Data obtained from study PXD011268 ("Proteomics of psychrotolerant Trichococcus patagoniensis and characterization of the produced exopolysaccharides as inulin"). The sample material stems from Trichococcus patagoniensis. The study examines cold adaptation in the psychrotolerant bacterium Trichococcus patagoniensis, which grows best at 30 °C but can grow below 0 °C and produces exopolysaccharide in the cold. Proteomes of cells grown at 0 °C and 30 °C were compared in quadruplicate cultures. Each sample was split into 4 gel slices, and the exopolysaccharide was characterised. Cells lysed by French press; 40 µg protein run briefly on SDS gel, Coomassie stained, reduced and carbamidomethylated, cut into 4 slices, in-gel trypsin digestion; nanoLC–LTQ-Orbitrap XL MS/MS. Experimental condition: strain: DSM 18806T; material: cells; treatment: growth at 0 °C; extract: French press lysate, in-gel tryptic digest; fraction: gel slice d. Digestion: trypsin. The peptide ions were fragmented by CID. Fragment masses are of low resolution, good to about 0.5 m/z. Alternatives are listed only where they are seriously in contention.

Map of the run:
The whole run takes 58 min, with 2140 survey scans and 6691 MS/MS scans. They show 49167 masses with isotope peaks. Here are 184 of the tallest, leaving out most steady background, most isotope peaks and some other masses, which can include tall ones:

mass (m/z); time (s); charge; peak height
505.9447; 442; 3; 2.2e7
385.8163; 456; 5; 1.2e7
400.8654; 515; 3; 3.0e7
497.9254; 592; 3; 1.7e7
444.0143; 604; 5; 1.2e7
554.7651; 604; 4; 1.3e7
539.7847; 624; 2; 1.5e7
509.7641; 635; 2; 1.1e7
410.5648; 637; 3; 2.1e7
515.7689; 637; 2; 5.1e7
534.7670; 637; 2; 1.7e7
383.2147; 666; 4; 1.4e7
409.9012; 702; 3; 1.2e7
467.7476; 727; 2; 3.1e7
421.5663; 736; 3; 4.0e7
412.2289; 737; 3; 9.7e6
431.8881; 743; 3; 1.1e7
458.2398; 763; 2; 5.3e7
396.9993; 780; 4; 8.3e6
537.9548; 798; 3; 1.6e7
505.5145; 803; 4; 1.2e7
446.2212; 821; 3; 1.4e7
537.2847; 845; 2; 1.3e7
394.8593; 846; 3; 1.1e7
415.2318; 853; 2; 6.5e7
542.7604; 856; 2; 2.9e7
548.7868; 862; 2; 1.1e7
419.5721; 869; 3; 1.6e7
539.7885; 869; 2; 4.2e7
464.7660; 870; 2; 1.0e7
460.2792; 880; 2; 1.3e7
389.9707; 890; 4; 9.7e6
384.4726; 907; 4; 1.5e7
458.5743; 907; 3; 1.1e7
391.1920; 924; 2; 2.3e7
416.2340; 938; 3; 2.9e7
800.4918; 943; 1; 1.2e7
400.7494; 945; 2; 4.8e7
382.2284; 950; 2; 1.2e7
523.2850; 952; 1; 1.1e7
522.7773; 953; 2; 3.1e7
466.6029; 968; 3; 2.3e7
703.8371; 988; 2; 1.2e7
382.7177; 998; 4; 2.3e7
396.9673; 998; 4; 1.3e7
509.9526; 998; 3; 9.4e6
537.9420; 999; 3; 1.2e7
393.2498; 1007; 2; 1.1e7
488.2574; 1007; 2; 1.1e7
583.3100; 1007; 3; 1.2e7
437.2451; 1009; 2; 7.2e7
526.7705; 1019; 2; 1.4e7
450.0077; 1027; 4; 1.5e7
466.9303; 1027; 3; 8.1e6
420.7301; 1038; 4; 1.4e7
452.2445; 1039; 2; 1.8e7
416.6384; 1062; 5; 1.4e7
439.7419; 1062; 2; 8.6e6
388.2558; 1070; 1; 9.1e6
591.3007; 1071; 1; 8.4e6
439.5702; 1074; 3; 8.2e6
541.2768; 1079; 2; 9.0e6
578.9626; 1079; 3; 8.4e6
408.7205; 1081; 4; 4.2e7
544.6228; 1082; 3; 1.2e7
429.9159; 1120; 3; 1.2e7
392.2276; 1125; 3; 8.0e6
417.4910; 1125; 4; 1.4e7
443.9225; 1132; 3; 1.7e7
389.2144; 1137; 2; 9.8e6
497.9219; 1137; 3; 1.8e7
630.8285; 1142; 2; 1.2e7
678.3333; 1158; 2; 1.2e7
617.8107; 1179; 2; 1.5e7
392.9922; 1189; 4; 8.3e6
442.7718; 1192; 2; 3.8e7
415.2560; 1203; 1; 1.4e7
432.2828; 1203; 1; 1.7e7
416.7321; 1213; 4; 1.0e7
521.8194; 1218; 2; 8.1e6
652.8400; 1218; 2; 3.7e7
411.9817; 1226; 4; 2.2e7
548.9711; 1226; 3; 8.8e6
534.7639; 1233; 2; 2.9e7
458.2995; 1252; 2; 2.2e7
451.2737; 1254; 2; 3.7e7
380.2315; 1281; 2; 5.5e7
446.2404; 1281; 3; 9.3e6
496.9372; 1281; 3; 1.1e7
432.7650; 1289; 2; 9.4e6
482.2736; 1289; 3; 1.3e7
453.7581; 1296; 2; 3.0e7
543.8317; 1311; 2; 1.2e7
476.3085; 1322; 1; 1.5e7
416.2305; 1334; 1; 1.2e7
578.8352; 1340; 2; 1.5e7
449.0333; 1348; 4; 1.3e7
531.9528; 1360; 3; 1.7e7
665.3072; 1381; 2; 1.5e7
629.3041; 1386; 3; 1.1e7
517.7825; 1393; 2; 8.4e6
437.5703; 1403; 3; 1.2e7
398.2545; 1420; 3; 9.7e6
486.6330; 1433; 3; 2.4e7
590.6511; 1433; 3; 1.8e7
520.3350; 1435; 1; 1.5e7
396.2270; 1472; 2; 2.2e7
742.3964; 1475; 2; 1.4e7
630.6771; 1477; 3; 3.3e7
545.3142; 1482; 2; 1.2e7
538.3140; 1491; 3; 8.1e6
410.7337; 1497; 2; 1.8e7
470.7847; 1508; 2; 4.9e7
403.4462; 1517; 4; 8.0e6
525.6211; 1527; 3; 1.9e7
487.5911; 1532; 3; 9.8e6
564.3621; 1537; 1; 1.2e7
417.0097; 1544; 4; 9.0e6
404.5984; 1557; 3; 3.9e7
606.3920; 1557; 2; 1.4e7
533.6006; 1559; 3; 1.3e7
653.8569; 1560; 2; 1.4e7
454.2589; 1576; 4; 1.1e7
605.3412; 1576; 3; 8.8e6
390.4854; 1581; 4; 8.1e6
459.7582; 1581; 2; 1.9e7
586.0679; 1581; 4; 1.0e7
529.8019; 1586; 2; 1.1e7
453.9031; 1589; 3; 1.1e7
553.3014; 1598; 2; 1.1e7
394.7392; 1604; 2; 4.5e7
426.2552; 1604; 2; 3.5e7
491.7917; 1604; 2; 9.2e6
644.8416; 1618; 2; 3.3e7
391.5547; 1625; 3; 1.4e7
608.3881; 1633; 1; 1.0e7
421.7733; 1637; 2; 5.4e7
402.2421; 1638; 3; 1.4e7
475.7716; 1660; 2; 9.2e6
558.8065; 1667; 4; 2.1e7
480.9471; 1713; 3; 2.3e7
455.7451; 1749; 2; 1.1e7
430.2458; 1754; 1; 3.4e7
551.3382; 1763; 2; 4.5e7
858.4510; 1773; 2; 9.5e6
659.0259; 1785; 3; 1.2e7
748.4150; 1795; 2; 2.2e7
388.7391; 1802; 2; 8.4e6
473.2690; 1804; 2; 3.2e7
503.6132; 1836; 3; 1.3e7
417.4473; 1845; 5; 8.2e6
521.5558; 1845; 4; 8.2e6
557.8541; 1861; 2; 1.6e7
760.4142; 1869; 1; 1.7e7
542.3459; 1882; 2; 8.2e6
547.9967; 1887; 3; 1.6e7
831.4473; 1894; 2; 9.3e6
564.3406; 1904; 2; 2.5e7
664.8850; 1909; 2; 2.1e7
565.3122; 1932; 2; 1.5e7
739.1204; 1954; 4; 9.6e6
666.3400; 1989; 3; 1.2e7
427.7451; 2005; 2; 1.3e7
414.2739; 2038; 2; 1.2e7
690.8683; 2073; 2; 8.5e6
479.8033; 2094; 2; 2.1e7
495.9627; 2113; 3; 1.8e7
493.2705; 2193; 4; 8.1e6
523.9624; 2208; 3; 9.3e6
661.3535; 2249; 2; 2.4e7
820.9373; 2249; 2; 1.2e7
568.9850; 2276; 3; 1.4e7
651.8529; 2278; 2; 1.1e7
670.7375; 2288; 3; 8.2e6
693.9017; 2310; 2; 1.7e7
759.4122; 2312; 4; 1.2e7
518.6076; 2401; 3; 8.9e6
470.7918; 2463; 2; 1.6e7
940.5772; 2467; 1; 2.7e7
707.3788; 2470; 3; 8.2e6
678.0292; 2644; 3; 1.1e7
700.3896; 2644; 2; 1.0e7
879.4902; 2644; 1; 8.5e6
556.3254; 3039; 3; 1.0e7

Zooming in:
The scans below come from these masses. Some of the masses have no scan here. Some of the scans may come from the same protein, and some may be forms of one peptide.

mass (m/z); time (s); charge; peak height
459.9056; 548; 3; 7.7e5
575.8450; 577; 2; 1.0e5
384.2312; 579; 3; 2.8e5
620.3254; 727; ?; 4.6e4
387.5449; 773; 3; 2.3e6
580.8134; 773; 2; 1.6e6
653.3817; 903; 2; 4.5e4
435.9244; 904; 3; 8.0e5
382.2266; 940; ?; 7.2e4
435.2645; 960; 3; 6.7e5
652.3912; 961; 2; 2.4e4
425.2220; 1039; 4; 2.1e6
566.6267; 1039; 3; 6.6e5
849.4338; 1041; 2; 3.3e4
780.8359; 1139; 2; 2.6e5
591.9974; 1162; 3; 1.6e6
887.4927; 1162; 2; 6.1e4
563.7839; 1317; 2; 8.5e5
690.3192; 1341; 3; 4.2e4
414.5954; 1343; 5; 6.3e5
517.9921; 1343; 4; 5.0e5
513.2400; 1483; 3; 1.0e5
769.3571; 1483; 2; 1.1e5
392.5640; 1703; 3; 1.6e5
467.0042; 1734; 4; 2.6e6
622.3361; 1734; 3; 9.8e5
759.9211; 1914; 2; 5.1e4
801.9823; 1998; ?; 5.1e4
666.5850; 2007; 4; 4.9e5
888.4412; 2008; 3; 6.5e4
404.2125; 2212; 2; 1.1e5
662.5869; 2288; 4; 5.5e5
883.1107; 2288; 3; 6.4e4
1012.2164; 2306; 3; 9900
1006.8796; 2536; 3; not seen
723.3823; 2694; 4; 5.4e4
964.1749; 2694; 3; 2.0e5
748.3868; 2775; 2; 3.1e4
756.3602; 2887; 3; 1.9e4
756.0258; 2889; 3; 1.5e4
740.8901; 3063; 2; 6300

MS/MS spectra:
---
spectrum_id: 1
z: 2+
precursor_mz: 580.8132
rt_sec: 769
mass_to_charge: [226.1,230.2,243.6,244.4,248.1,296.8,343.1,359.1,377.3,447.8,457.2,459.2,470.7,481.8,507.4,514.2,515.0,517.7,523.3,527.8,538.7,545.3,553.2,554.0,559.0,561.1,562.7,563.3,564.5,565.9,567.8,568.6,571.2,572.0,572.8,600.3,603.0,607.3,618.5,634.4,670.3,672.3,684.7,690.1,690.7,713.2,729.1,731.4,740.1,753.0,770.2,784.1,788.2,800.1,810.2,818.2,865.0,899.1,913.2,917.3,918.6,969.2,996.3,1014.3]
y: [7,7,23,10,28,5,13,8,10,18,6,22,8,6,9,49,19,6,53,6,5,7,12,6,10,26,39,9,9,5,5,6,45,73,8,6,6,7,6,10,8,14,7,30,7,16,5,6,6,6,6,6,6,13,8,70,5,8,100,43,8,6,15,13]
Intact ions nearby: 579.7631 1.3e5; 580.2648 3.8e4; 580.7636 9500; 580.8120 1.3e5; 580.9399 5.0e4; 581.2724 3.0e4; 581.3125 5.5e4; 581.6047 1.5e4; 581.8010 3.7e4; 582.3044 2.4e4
Proposed peptide: DQVKEIAETK
Reliability: 0.99
Protein: Large ribosomal subunit protein uL11 (rplK, A0A2T5IJA7)
Annotation: 913.2 b8, 572.0 precursor-H2O²⁺, 818.2 y7, 523.3 y9²⁺, 917.3 y8, 690.1 y6, 248.1 y2, 561.1 y5, 459.2 y8²⁺, 447.8 y4, 713.2 b6, 996.3 b9-H2O, 343.1 b3, 1014.3 b9, 359.1 y3-H2O, 600.3 b5, 784.1 b7

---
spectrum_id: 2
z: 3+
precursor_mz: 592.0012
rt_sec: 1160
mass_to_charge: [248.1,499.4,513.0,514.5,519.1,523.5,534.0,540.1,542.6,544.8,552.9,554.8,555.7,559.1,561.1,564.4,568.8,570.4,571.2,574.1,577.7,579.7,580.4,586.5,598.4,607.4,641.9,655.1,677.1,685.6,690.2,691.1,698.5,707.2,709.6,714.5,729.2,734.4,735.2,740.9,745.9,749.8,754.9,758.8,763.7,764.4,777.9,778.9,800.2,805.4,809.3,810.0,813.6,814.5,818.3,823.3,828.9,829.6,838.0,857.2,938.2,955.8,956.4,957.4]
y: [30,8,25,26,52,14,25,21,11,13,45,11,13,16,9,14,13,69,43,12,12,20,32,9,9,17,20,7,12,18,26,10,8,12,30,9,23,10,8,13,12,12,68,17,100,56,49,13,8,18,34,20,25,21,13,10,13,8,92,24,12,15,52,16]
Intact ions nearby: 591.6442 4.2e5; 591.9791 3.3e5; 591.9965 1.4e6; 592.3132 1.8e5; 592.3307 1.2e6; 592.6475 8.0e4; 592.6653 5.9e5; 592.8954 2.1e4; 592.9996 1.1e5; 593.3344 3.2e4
Against scan 1, this peptide measures about 613.37 Da heavier. Recurring here: that scan's y2, y5, y6, y7 and y9²⁺. Shifted by that mass: scan 1's b3 to 956.4 (b9 here).
Proposed peptide: VGTVTRDQVKEIAETK
Reliability: 0.99
Protein: Large ribosomal subunit protein uL11 (rplK, A0A2T5IJA7)
Annotation: 763.7 b14²⁺, 838.0 y15²⁺, 754.9 b14-H2O²⁺, 956.4 b9, 809.3 y14²⁺, 580.4 y10²⁺, 248.1 y2, 709.6 y12²⁺, 690.2 y6, 857.2 b8, 729.2 b7, 540.1 y14³⁺, 758.8 y13²⁺, 607.4 b11²⁺, 957.4 b9 M+1, 559.1 y15³⁺, 523.5 y9²⁺, 818.3 y7, 542.6 b10²⁺, 691.1 y6 M+1, 561.1 y5, 598.4 b11-H2O²⁺

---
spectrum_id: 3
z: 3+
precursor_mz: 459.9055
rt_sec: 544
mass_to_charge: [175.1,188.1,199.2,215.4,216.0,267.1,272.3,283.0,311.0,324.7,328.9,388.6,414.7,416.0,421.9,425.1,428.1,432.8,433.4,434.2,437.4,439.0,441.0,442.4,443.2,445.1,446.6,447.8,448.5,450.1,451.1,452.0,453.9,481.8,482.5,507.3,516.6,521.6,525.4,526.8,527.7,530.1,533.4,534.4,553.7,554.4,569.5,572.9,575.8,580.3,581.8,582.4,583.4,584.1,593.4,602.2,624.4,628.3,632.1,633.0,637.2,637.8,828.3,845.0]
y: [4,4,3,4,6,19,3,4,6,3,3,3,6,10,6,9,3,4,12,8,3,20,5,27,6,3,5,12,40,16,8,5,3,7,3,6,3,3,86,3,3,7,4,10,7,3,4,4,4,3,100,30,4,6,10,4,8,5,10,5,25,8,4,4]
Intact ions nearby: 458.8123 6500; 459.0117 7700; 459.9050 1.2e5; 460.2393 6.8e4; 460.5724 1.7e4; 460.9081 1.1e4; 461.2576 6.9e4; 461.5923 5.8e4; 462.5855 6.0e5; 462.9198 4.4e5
Proposed peptide: NTLSSVKDDKDR
Reliability: 0.99
Protein: Pseudouridine synthase (C8U37_10762, A0A2T5ILJ4)
Annotation: 581.8 y10²⁺, 525.4 y9²⁺, 267.1 y4²⁺, 416.0 b4 or y11-H2O³⁺, 632.1 y11²⁺, 593.4 b11-H2O²⁺, 481.8 y8²⁺, 216.0 b2, 188.1 a2, 175.1 y1, 533.4 y4

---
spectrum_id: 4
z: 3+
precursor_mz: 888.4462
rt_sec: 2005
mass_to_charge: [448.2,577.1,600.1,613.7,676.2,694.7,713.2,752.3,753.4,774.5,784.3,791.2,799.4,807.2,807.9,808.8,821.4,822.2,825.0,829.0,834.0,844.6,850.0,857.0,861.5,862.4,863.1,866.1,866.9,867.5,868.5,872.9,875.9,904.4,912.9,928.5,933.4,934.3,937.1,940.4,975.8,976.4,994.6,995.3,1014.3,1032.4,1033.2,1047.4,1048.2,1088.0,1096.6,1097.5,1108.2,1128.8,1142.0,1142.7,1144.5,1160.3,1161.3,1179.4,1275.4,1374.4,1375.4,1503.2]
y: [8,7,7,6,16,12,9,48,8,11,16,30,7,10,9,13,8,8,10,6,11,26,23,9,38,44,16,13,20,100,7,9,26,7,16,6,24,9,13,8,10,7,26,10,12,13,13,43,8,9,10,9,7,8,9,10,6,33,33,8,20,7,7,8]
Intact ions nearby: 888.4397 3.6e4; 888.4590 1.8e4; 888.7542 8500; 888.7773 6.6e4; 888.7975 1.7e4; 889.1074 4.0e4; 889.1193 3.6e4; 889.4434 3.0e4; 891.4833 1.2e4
Compared with scan 1, this peptide measures about 1502.70 Da heavier. The peaks in common include scan 1's b5, b6, b7 and b9.
Proposed peptide: DQVKEIAETKM(+15.99)VDLNAADVEAAMR
Reliability: 0.99
Protein: Large ribosomal subunit protein uL11 (rplK, A0A2T5IJA7)
Annotation: 752.3 b13²⁺, 862.4 y8, 1047.4 y10, 1160.3 y11, 791.2 y7, 994.6 b18²⁺, 875.9 y16²⁺, 933.4 y9, 866.9 y16-H2O²⁺, 1275.4 y12, 784.3 b7, 676.2 y6, 1032.4 y19²⁺, 808.8 b14²⁺, 866.1 b15²⁺, 937.1 b17²⁺, 1014.3 b9, 694.7 b12²⁺, 774.5 y21³⁺, 975.8 y18²⁺, 857.0 b15-H2O²⁺, 934.3 y9 M+1, 1088.0 y20-H2O²⁺, 713.2 b6, 1048.2 y10 M+1, 940.4 y17²⁺, 448.2 y4, 1179.4 b22²⁺, 600.1 b5, 577.1 y5, 1144.5 b21²⁺

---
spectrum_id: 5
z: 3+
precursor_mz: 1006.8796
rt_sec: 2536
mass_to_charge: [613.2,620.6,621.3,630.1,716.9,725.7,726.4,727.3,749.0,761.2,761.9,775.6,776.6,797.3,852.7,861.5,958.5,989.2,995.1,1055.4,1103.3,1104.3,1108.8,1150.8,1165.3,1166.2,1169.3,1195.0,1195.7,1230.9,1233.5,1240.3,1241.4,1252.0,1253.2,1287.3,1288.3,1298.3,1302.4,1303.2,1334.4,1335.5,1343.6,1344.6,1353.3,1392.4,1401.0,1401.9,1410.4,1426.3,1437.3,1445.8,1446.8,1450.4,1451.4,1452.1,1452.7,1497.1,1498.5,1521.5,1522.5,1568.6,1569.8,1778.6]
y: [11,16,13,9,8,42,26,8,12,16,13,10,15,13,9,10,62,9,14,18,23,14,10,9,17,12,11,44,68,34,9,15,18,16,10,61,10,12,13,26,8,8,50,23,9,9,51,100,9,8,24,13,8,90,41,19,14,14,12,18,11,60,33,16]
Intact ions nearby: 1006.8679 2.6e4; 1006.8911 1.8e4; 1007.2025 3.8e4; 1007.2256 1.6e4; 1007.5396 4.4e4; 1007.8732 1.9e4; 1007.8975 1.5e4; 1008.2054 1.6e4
Proposed peptide: KASQTNPTGGILEEAAPIHVSNIMLIDAK
Reliability: 0.99
Protein: Large ribosomal subunit protein uL24 (rplX, A0A2T5IP82)
Annotation: 1450.4 y13, 958.5 b19²⁺, 1287.3 b25²⁺, 1568.6 b16, 1401.0 b27²⁺, 1343.6 b26²⁺, 1195.0 y23²⁺, 725.7 y13²⁺, 1451.4 y13 M+1, 1230.9 b24²⁺, 1569.8 b16 M+1, 1103.3 y10, 1521.5 y14, 1055.4 b11, 1165.3 b23²⁺, 761.2 y14²⁺, 620.6 y11²⁺, 1252.0 y24²⁺, 1778.6 b18, 1240.3 y11, 1104.3 y10 M+1, 797.3 y15²⁺ or y23³⁺, 1445.8 y28²⁺, 1302.4 y25²⁺, 749.0 b15²⁺, 1522.5 y14 M+1, 1108.8 b22²⁺, 861.5 y16²⁺, 1410.4 y27²⁺, 1353.3 y12, 630.1 b6, 1335.5 y12-H2O, 716.9 y13-H2O²⁺, 1426.3 b14

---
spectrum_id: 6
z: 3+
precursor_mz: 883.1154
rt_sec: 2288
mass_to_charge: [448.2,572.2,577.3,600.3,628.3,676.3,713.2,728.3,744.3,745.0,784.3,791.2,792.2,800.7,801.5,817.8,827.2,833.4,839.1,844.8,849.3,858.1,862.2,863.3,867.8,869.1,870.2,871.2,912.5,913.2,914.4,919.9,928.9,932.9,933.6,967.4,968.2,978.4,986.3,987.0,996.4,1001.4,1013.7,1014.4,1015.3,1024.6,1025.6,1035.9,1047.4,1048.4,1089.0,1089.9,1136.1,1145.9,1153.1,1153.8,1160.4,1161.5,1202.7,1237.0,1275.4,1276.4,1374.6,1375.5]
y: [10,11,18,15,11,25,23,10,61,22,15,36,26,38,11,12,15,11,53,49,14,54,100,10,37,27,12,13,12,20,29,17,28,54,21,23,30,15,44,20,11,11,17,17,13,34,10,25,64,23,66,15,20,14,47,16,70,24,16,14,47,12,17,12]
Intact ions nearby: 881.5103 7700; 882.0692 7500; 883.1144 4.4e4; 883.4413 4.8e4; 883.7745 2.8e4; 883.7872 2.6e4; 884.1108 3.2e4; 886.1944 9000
Relative to scan 4, this peptide measures about 15.99 Da lighter. Recurring here: scan 4's y4, y5, y6, y7, y8, y10, y11 and y12. Moved by the same mass, divided by the ion's charge: scan 4's b13²⁺ to 744.3, b14²⁺ to 800.7, b15²⁺ to 858.1, b17²⁺ to 928.9, b18²⁺ to 986.3.
Proposed peptide: DQVKEIAETKMVDLNAADVEAAMR
Reliability: 0.99
Protein: Large ribosomal subunit protein uL11 (rplK, A0A2T5IJA7)
Annotation: 862.2 y8, 1160.4 y11, 1089.0 y20²⁺, 1047.4 y10, 744.3 b13²⁺, 932.9 y17²⁺, 858.1 b15²⁺, 844.8 y23³⁺, 1153.1 y21²⁺, 1275.4 y12, 986.3 b18²⁺, 800.7 b14²⁺, 867.8 y16²⁺, 791.2 y7, 1024.6 y19²⁺, 968.2 y18²⁺, 928.9 b17²⁺, 1035.9 b19²⁺, 676.3 y6, 1161.5 y11 M+1, 1048.4 y10 M+1, 713.2 b6, 1136.1 b21²⁺, 913.2 b8, 577.3 y5, 1374.6 y13, 1014.4 b9, 919.9 b17-H2O²⁺, 1202.7 y22²⁺, 784.3 b7, 600.3 b5, 1237.0 b23²⁺, 1015.3 b9 M+1, 1276.4 y12 M+1, 1375.5 y13 M+1, 996.4 b9-H2O, 448.2 y4, 863.3 y8 M+1

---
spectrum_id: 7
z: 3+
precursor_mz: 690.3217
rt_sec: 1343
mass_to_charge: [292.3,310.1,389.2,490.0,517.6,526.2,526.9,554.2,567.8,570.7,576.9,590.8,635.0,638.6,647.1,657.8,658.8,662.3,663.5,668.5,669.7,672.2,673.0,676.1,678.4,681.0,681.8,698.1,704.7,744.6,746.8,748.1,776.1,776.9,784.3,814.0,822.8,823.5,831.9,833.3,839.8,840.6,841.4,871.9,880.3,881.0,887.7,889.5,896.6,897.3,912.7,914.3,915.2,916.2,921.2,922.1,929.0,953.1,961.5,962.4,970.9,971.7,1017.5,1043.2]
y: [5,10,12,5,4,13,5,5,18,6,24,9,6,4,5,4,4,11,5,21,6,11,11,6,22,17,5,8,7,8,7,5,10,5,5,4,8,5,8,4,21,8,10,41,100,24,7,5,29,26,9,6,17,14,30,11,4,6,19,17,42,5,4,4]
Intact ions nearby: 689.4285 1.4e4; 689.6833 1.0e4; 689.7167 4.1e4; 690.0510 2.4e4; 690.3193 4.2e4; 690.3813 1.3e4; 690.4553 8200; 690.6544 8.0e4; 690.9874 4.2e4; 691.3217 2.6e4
Proposed peptide: KVC(+57.02)YFC(+57.02)ANHIDHVDYK
Reliability: 0.99
Protein: Small ribosomal subunit protein bS18 (rpsR, A0A2T5III7)
Annotation: 880.3 b14²⁺, 970.9 y15²⁺, 921.2 y14²⁺, 310.1 y2, 841.4 y13²⁺ or b6-NH3, 590.8 b9²⁺, 698.1 b5, 822.8 b13²⁺, 889.5 y7

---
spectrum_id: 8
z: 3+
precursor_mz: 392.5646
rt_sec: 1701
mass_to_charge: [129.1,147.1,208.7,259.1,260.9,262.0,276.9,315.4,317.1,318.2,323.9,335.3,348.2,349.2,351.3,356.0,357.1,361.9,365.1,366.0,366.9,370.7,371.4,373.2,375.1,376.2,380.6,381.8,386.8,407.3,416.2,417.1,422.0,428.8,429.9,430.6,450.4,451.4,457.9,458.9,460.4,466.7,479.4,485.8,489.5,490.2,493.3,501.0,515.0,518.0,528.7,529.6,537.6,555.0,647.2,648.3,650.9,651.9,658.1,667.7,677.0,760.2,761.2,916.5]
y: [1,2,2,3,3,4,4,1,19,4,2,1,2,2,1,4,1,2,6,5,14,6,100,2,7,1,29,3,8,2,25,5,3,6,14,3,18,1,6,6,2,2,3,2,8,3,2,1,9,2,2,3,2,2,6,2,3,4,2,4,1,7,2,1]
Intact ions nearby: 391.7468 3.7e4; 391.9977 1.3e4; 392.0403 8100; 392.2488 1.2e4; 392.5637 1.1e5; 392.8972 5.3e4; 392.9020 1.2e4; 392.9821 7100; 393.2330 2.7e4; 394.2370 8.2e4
Proposed peptide: M(+15.99)ELKELVGLK
Reliability: 0.99
Protein: Ribose-5-phosphate isomerase A (rpiA, A0A2T5IMT2)
Annotation: 371.4 b6-H2O²⁺, 380.6 b6²⁺, 416.2 y4, 317.1 y3, 450.4 y8²⁺, 429.9 b7²⁺, 515.0 y9²⁺, 760.2 b6, 647.2 b5, 417.1 y4 M+1, 276.9 b2, 761.2 b6 M+1, 147.1 y1, 648.3 b5 M+1

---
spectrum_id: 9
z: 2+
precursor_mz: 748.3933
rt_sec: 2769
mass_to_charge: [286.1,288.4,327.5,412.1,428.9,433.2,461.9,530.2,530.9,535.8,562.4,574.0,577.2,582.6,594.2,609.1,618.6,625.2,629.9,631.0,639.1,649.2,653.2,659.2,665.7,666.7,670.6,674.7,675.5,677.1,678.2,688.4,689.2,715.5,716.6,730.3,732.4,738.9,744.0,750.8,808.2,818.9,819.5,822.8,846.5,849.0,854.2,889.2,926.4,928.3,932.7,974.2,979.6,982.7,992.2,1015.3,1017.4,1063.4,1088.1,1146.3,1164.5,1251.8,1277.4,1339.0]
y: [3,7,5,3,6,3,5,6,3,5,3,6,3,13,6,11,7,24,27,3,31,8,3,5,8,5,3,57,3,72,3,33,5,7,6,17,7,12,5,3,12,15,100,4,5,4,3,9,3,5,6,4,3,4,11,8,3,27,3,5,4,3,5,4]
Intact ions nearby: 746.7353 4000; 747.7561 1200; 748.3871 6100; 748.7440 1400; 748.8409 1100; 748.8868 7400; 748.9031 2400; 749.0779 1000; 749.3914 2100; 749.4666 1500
Proposed peptide: SRIM(+15.99)ALMPFTLAE
Reliability: 0.99
Protein: Small ribosomal subunit protein bS18 (rpsR, A0A2T5III7)
Annotation: 819.5 b7, 677.1 y6, 674.7 b12²⁺, 688.4 b6, 639.1 b11²⁺, 1063.4 b9, 582.6 b10²⁺, 808.2 y7, 738.9 precursor-H2O²⁺, 992.2 y9, 665.7 b12-H2O²⁺, 659.2 y6-H2O, 1146.3 b10-H2O, 1277.4 b11, 689.2 b6 M+1, 1164.5 b10, 433.2 y4, 678.2 y6 M+1

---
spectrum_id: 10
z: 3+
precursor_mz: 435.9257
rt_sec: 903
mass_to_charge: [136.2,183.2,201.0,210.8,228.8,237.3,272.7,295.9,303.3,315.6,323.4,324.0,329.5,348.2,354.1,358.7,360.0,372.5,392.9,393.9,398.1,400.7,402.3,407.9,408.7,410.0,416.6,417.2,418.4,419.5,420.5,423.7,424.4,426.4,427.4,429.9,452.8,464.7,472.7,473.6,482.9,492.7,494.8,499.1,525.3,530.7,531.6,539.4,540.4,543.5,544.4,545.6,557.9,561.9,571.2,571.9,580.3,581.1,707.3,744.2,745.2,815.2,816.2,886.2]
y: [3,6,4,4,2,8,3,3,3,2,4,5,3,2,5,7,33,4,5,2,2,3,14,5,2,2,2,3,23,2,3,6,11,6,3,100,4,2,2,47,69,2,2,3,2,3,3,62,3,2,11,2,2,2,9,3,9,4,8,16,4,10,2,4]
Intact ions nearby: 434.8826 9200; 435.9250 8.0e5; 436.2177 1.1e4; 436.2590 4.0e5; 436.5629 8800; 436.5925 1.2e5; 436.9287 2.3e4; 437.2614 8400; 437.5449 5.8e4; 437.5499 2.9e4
Proposed peptide: EVIEKYAAVRK
Reliability: 0.99
Protein: Small ribosomal subunit protein uS14 (rpsN, A0A2T5IQ22)
Annotation: 429.9 precursor-H2O³⁺, 482.9 y8²⁺, 539.4 y9²⁺, 473.6 y4, 360.0 y9³⁺, 418.4 y7²⁺, 402.3 y3, 544.4 y5, 580.3 b10²⁺ or y10-H2O²⁺, 237.3 y4²⁺, 452.8 b8²⁺, 136.2 Imm-Y, 303.3 y2

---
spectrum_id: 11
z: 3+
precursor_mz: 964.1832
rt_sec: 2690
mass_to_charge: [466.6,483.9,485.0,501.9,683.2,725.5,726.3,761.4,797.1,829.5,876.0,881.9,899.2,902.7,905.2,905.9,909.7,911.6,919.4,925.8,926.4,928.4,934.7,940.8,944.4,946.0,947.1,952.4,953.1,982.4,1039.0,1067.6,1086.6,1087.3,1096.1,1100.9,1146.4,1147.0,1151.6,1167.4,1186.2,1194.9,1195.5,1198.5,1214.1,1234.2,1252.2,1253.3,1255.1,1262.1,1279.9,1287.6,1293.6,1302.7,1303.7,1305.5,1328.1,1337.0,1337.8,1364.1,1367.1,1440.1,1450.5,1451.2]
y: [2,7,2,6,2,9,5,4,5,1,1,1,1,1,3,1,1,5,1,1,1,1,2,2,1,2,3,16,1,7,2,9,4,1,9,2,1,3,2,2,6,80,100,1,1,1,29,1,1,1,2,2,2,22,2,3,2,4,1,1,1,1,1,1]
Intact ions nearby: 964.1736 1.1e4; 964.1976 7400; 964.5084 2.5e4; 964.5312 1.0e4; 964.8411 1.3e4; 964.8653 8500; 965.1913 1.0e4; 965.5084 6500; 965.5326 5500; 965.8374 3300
Against scan 5, the neutral mass is about 128.09 Da lighter. Shared peaks include that scan's y14²⁺, y24²⁺ and y25²⁺.
Proposed peptide: ASQTNPTGGILEEAAPIHVSNIMLIDAK
Reliability: 0.99
Protein: Large ribosomal subunit protein uL24 (rplX, A0A2T5IP82)
Annotation: 1195.5 y23²⁺, 1252.2 y24²⁺, 1302.7 y25²⁺, 1067.6 y20²⁺, 1096.1 y21²⁺, 982.4 y18²⁺, 1186.2 y23-H2O²⁺, 911.6 y26³⁺, 761.4 y14²⁺, 1086.6 y10-NH3, 1147.0 y22²⁺, 1039.0 y19²⁺, 1328.1 b26-H2O²⁺

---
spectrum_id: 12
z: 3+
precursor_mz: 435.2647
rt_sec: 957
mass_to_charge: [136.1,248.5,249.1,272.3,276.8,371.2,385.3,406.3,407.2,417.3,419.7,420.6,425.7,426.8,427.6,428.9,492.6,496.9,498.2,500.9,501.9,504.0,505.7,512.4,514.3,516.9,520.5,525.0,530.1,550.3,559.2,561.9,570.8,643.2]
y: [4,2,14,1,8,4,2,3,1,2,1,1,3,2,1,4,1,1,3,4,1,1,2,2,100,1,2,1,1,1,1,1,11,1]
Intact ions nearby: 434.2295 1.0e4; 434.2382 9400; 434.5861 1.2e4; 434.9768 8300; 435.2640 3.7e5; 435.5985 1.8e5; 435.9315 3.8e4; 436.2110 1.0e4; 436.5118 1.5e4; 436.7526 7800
Proposed peptide: YISEKGKILPR
Reliability: 0.99
Protein: Small ribosomal subunit protein bS18 (rpsR, A0A2T5III7)
Annotation: 514.3 y9²⁺, 249.1 a2, 570.8 y10²⁺, 276.8 b2, 498.2 y4, 406.3 y7²⁺, 385.3 y3

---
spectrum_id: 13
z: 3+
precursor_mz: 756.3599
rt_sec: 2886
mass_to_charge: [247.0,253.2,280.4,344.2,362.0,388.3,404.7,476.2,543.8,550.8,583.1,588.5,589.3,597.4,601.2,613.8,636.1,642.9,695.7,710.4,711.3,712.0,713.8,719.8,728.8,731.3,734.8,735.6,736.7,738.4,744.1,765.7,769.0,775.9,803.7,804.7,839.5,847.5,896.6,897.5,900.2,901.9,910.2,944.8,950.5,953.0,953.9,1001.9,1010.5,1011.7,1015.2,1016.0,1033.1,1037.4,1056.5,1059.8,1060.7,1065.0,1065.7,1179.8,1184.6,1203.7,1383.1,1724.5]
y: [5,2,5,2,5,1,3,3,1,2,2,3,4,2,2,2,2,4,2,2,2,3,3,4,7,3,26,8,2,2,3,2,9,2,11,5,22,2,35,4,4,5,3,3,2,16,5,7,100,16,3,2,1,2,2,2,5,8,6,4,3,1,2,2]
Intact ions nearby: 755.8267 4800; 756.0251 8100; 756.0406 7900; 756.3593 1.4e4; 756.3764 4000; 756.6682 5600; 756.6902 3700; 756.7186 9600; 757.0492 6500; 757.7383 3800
Proposed peptide: unassigned

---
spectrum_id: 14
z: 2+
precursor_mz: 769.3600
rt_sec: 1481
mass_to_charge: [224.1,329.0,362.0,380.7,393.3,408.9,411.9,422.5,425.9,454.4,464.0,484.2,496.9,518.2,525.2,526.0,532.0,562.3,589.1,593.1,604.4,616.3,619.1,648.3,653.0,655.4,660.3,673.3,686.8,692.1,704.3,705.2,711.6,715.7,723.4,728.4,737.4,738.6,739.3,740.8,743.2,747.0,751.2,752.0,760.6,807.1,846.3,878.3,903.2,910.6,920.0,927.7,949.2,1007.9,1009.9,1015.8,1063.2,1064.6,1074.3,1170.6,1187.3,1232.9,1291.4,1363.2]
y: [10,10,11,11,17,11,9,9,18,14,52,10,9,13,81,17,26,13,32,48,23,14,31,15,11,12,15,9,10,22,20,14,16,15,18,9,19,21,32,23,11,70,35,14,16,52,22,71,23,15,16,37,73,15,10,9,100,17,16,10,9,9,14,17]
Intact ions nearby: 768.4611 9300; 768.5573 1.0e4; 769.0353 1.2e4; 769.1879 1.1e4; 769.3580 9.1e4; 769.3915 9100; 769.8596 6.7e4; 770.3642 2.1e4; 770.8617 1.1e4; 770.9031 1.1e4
Proposed peptide: M(+15.99)VDLNAADVEAAM(+15.99)R
Reliability: 0.99
Protein: Large ribosomal subunit protein uL11 (rplK, A0A2T5IJA7)
Annotation: 1063.2 y10, 949.2 y9, 878.3 y8, 464.0 y4, 807.1 y7, 593.1 y5, 589.1 b5, 532.0 y10²⁺, 692.1 y6, 846.3 b8, 1074.3 b10, 660.3 b6, 1291.4 y12, 362.0 b3

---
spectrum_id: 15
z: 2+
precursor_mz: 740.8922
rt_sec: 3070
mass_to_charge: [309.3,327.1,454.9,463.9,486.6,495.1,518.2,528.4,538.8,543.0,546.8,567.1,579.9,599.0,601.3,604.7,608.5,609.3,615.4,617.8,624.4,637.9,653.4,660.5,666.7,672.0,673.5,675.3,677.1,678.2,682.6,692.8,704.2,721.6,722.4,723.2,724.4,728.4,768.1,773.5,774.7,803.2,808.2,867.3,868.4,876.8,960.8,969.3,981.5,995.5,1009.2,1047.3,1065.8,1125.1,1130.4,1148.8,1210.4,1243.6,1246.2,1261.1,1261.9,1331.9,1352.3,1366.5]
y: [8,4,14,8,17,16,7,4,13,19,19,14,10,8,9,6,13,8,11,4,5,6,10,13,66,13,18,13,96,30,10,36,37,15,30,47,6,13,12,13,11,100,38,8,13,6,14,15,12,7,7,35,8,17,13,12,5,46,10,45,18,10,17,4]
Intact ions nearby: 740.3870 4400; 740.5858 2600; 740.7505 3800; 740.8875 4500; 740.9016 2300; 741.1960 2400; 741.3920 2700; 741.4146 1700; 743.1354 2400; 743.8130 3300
Proposed peptide: SRIMALMPFTLAE selected as M+1
Reliability: 0.99
Protein: Small ribosomal subunit protein bS18 (rpsR, A0A2T5III7)
Annotation: 803.2 b7, 677.1 y6, 666.7 b12²⁺, 1243.6 b11-H2O, 808.2 y7, 1047.3 b9, 678.2 y6 M+1, 1130.4 b10-H2O, 579.9 y5

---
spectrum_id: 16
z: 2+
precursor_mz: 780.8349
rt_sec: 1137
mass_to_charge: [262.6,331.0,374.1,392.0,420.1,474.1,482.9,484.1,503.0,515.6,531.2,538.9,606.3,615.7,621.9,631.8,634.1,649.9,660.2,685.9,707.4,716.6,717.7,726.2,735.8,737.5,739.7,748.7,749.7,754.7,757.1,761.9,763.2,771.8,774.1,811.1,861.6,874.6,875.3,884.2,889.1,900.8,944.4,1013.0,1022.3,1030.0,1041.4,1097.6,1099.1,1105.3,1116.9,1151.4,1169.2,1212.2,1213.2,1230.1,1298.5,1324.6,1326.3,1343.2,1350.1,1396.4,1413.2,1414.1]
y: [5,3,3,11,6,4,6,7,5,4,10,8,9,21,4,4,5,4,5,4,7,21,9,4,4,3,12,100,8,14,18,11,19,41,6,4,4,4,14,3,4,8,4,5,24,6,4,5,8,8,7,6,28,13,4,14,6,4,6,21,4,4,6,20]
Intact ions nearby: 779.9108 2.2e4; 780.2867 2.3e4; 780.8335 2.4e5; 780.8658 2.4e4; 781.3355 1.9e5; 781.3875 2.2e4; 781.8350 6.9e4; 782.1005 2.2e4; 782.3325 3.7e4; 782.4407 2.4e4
Proposed peptide: unknown

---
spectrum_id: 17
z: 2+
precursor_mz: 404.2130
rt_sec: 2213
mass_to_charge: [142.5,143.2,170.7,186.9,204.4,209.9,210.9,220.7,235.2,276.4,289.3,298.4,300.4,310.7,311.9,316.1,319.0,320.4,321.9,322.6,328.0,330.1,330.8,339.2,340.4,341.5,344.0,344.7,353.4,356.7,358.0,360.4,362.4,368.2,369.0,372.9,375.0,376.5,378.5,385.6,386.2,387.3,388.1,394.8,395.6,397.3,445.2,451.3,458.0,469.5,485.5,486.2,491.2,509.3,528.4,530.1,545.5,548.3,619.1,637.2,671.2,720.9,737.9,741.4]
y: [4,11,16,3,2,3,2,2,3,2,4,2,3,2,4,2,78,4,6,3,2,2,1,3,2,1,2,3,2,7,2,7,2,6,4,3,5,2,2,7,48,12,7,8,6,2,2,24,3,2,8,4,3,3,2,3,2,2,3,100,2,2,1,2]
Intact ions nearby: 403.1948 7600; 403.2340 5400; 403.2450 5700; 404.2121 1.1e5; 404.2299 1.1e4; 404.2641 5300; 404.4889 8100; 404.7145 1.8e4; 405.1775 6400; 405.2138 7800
Proposed peptide: no confident match

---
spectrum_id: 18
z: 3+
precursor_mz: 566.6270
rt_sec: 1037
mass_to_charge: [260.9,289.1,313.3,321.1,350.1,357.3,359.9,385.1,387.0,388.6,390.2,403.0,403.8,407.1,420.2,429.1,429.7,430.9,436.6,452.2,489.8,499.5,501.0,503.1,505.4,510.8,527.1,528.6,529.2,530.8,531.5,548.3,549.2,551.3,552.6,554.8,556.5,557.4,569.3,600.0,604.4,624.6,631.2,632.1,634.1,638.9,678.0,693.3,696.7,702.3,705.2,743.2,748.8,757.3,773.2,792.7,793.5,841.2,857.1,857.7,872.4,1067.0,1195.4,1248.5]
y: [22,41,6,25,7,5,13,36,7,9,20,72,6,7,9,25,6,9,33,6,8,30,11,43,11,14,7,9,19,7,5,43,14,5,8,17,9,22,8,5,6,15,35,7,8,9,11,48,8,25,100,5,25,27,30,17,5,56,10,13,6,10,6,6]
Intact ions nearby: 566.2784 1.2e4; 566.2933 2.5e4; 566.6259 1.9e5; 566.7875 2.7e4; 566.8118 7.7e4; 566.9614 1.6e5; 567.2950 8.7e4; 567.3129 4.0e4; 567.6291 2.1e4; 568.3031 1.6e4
Proposed peptide: LAQHDLYPEKVDNR
Reliability: 0.99
Protein: NADPH-dependent 7-cyano-7-deazaguanine reductase (queF, A0A2T5IBA1)
Annotation: 705.2 b12²⁺, 841.2 b7, 693.3 y11²⁺, 503.1 y4, 289.1 y2, 631.2 y5, 757.3 y12²⁺, 429.1 y7²⁺, 529.2 y13³⁺, 792.7 y13²⁺, 624.6 y10²⁺, 510.8 y8²⁺, 505.4 y12³⁺, 857.1 y7, 420.2 y7-H2O²⁺, 638.9 b11-H2O²⁺, 387.0 y3-NH3, 632.1 y5 M+1, 1248.5 y10, 1195.4 b10, 743.2 y6-NH3

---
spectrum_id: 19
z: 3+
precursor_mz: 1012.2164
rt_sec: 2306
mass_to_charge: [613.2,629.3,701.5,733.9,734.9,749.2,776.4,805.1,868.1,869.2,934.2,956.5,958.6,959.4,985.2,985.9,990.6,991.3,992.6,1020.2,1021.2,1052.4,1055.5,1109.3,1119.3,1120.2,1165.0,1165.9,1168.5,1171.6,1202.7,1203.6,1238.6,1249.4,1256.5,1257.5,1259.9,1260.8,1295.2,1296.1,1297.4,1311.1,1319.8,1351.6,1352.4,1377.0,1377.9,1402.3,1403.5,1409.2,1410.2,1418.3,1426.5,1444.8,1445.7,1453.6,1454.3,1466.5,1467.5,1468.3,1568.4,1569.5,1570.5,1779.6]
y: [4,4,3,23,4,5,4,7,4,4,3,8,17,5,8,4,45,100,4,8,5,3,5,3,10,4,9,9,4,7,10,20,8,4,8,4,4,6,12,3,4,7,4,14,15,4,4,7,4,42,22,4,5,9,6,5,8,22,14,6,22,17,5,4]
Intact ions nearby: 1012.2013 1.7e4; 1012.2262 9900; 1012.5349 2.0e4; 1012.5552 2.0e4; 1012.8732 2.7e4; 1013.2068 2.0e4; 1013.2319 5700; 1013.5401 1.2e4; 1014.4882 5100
Relative to scan 5, this peptide measures about 16.01 Da heavier. Shared peaks include scan 5's b14, b15²⁺, b16, b19²⁺ and b23²⁺. Shifted by that mass, divided by the ion's charge: that scan's b25²⁺ to 1295.2, b27²⁺ to 1409.2, y10 to 1119.3, y11 to 1256.5, y13 to 1466.5.
Proposed peptide: KASQTNPTGGILEEAAPIHVSNIM(+15.99)LIDAK
Reliability: 0.90
Protein: Large ribosomal subunit protein uL24 (rplX, A0A2T5IP82)
Annotation: 990.6 y18²⁺, 1409.2 b27²⁺, 733.9 y13²⁺, 1568.4 b16, 1466.5 y13, 1203.6 y23²⁺, 958.6 b19²⁺, 1569.5 b16 M+1, 1352.4 y12-NH3, 1351.6 b26²⁺ or y12-H2O, 1467.5 y13 M+1, 1295.2 b25²⁺, 1119.3 y10, 1165.0 b23²⁺, 1444.8 b28²⁺ or y28-H2O²⁺, 1256.5 y11, 1020.2 y9, 1426.5 b14, 1021.2 y9 M+1, 749.2 b15²⁺, 1453.6 y28²⁺, 1257.5 y11 M+1, 1259.9 y24²⁺, 1297.4 b13, 869.2 y16²⁺, 1168.5 b12, 1120.2 y10 M+1, 1418.3 y27²⁺

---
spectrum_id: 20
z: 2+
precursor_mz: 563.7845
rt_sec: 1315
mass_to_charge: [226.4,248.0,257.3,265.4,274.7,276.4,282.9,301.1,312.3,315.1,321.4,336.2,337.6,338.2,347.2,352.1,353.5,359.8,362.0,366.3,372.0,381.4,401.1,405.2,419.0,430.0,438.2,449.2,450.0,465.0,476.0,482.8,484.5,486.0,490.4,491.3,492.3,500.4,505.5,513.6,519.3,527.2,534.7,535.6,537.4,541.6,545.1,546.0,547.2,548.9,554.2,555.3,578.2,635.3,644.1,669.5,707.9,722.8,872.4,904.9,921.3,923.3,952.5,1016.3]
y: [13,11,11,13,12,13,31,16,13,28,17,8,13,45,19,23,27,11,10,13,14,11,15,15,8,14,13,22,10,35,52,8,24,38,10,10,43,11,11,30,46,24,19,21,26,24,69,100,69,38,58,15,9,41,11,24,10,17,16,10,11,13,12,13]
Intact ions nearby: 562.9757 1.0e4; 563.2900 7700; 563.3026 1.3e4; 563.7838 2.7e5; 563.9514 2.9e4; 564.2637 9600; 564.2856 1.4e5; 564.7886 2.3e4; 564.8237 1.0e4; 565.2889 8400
Proposed peptide: unassigned

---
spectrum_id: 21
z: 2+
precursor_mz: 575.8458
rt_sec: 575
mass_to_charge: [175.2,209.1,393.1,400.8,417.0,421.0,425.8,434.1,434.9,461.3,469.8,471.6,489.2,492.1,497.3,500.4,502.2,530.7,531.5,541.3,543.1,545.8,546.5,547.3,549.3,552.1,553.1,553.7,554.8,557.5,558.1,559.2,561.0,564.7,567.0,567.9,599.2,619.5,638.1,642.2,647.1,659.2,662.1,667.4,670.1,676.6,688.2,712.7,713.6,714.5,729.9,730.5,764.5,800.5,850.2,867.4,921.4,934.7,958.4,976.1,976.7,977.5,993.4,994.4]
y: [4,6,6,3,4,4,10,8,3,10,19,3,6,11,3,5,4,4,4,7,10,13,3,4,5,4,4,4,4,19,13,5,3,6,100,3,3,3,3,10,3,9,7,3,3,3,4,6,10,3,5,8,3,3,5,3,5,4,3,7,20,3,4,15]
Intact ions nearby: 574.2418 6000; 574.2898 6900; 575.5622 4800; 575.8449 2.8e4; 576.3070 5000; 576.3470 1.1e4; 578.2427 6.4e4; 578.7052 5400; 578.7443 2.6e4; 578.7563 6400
Proposed peptide: VIAHAGIASRR
Reliability: 0.99
Protein: Pseudouridine synthase (C8U37_10762, A0A2T5ILJ4)
Annotation: 567.0 precursor-H2O²⁺, 469.8 y9²⁺, 492.1 b5, 642.2 y6-NH3, 659.2 y6, 662.1 b7, 489.2 y4, 393.1 a4, 921.4 y9-NH3, 549.3 b6, 421.0 b4, 867.4 y8, 958.4 b10-H2O

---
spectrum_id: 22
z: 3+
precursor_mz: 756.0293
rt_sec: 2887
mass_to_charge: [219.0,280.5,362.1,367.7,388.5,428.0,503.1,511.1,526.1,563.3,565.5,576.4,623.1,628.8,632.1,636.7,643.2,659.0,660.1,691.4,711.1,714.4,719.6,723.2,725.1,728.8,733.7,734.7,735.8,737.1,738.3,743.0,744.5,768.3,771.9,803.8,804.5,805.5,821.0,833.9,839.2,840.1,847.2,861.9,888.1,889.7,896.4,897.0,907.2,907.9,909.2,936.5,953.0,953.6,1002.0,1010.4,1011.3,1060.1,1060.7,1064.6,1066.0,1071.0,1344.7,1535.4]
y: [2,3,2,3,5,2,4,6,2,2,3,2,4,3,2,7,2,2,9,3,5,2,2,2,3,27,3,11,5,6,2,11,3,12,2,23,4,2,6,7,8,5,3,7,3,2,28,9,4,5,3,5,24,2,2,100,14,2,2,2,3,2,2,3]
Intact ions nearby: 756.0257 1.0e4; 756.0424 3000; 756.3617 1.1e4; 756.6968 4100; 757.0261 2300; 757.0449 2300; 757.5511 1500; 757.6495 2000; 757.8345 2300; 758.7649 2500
Against scan 14, this peptide measures about 728.36 Da heavier. Recurring here: scan 14's b3 and b6. Shifted by that mass, divided by the ion's charge: that scan's y10²⁺ to 896.4 (y17²⁺ here).
Proposed peptide: M(+15.99)VDLNAADVEAAMRMVEGTAR
Reliability: 0.99
Protein: Large ribosomal subunit protein uL11 (rplK, A0A2T5IJA7)
Annotation: 1010.4 y19²⁺, 896.4 y17²⁺, 953.0 y18²⁺, 803.8 y15²⁺, 768.3 y14²⁺, 660.1 b6, 839.2 y16²⁺, 711.1 y13²⁺, 714.4 b7-NH3, 1060.1 y20²⁺, 219.0 a2, 643.2 b6-NH3, 362.1 b3

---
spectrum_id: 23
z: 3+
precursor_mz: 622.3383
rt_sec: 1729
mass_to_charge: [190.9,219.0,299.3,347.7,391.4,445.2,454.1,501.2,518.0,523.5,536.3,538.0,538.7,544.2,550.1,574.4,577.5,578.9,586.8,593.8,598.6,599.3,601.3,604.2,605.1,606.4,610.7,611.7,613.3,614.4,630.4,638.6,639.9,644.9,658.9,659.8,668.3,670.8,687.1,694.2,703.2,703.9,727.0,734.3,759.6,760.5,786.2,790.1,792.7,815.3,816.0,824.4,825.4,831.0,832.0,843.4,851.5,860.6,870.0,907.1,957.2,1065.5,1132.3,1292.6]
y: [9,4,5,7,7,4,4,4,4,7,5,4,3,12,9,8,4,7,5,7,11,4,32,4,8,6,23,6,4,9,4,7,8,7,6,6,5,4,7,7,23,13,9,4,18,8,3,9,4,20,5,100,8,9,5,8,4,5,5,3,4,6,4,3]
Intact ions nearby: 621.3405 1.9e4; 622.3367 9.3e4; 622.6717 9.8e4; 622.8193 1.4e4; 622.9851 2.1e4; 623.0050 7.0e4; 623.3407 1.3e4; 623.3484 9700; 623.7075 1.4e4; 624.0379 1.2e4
Proposed peptide: AFEIEKLKNM(+15.99)ALANEK
Reliability: 0.99
Protein: Pseudouridine synthase (C8U37_10762, A0A2T5ILJ4)
Annotation: 824.4 y14²⁺, 601.3 b10-H2O²⁺, 703.2 y12²⁺ or b12²⁺, 610.7 b10²⁺, 815.3 y14-NH3²⁺ or y14-H2O²⁺, 759.6 y13²⁺, 598.6 y15³⁺, 831.0 b7, 190.9 a2, 574.4 y10²⁺, 347.7 b3, 832.0 b7 M+1, 219.0 b2

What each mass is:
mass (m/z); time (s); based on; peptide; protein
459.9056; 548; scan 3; NTLSSVKDDKDR; Pseudouridine synthase (A0A2T5ILJ4)
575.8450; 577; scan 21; VIAHAGIASRR; Pseudouridine synthase (A0A2T5ILJ4)
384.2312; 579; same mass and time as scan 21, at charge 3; VIAHAGIASRR; Pseudouridine synthase (A0A2T5ILJ4)
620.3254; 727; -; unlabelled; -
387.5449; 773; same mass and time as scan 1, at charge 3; DQVKEIAETK; rplK
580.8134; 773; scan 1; DQVKEIAETK; rplK
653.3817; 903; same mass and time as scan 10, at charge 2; EVIEKYAAVRK; rpsN
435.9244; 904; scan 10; EVIEKYAAVRK; rpsN
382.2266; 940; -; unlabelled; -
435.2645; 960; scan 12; YISEKGKILPR; rpsR
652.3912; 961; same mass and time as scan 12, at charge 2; YISEKGKILPR; rpsR
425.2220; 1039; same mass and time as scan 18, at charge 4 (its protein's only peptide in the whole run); LAQHDLYPEKVDNR; queF (rests on one peptide)
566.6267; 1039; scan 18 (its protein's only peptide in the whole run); LAQHDLYPEKVDNR; queF (rests on one peptide)
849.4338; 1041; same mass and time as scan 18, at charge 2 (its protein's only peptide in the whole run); LAQHDLYPEKVDNR; queF (rests on one peptide)
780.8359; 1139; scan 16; unlabelled; -
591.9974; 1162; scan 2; VGTVTRDQVKEIAETK; rplK
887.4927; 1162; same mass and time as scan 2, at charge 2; VGTVTRDQVKEIAETK; rplK
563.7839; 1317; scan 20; unlabelled; -
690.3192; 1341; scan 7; KVC(+57.02)YFC(+57.02)ANHIDHVDYK; rpsR
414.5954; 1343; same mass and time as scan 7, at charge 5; KVC(+57.02)YFC(+57.02)ANHIDHVDYK; rpsR
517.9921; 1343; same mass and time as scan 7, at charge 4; KVC(+57.02)YFC(+57.02)ANHIDHVDYK; rpsR
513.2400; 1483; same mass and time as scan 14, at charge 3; M(+15.99)VDLNAADVEAAM(+15.99)R; rplK
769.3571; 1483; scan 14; M(+15.99)VDLNAADVEAAM(+15.99)R; rplK
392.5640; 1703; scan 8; M(+15.99)ELKELVGLK; rpiA
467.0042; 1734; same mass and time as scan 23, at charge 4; AFEIEKLKNM(+15.99)ALANEK; Pseudouridine synthase (A0A2T5ILJ4)
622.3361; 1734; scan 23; AFEIEKLKNM(+15.99)ALANEK; Pseudouridine synthase (A0A2T5ILJ4)
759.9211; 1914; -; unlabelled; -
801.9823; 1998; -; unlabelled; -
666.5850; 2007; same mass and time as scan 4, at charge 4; DQVKEIAETKM(+15.99)VDLNAADVEAAMR; rplK
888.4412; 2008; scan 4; DQVKEIAETKM(+15.99)VDLNAADVEAAMR; rplK
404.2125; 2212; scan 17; unlabelled; -
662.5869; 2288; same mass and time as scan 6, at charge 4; DQVKEIAETKMVDLNAADVEAAMR; rplK
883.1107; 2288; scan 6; DQVKEIAETKMVDLNAADVEAAMR; rplK
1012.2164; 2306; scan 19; KASQTNPTGGILEEAAPIHVSNIM(+15.99)LIDAK; rplX
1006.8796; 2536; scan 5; KASQTNPTGGILEEAAPIHVSNIMLIDAK; rplX
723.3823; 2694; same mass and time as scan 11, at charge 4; ASQTNPTGGILEEAAPIHVSNIMLIDAK; rplX
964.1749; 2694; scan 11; ASQTNPTGGILEEAAPIHVSNIMLIDAK; rplX
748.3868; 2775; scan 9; SRIM(+15.99)ALMPFTLAE; rpsR
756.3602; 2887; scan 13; unlabelled; -
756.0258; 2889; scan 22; M(+15.99)VDLNAADVEAAMRMVEGTAR; rplK
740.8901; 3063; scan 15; SRIMALMPFTLAE selected as M+1; rpsR

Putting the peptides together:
- Scans 1, 2, 4, 6, 14 and 22: 5 peptides of Large ribosomal subunit protein uL11 (rplK, A0A2T5IJA7). These scans cover residues 97-133 of its 141 residues.
- Scans 3, 21 and 23: 3 peptides of Pseudouridine synthase (C8U37_10762, A0A2T5ILJ4). These scans cover residues 7-17, 70-81 and 226-241 of its 245 residues.
- Scans 5, 11 and 19: 2 peptides of Large ribosomal subunit protein uL24 (rplX, A0A2T5IP82). These scans cover residues 46-74 of its 102 residues.
- Scans 7, 9, 12 and 15: 3 peptides of Small ribosomal subunit protein bS18 (rpsR, A0A2T5III7). These scans cover residues 15-30, 38-48 and 68-80 of its 80 residues.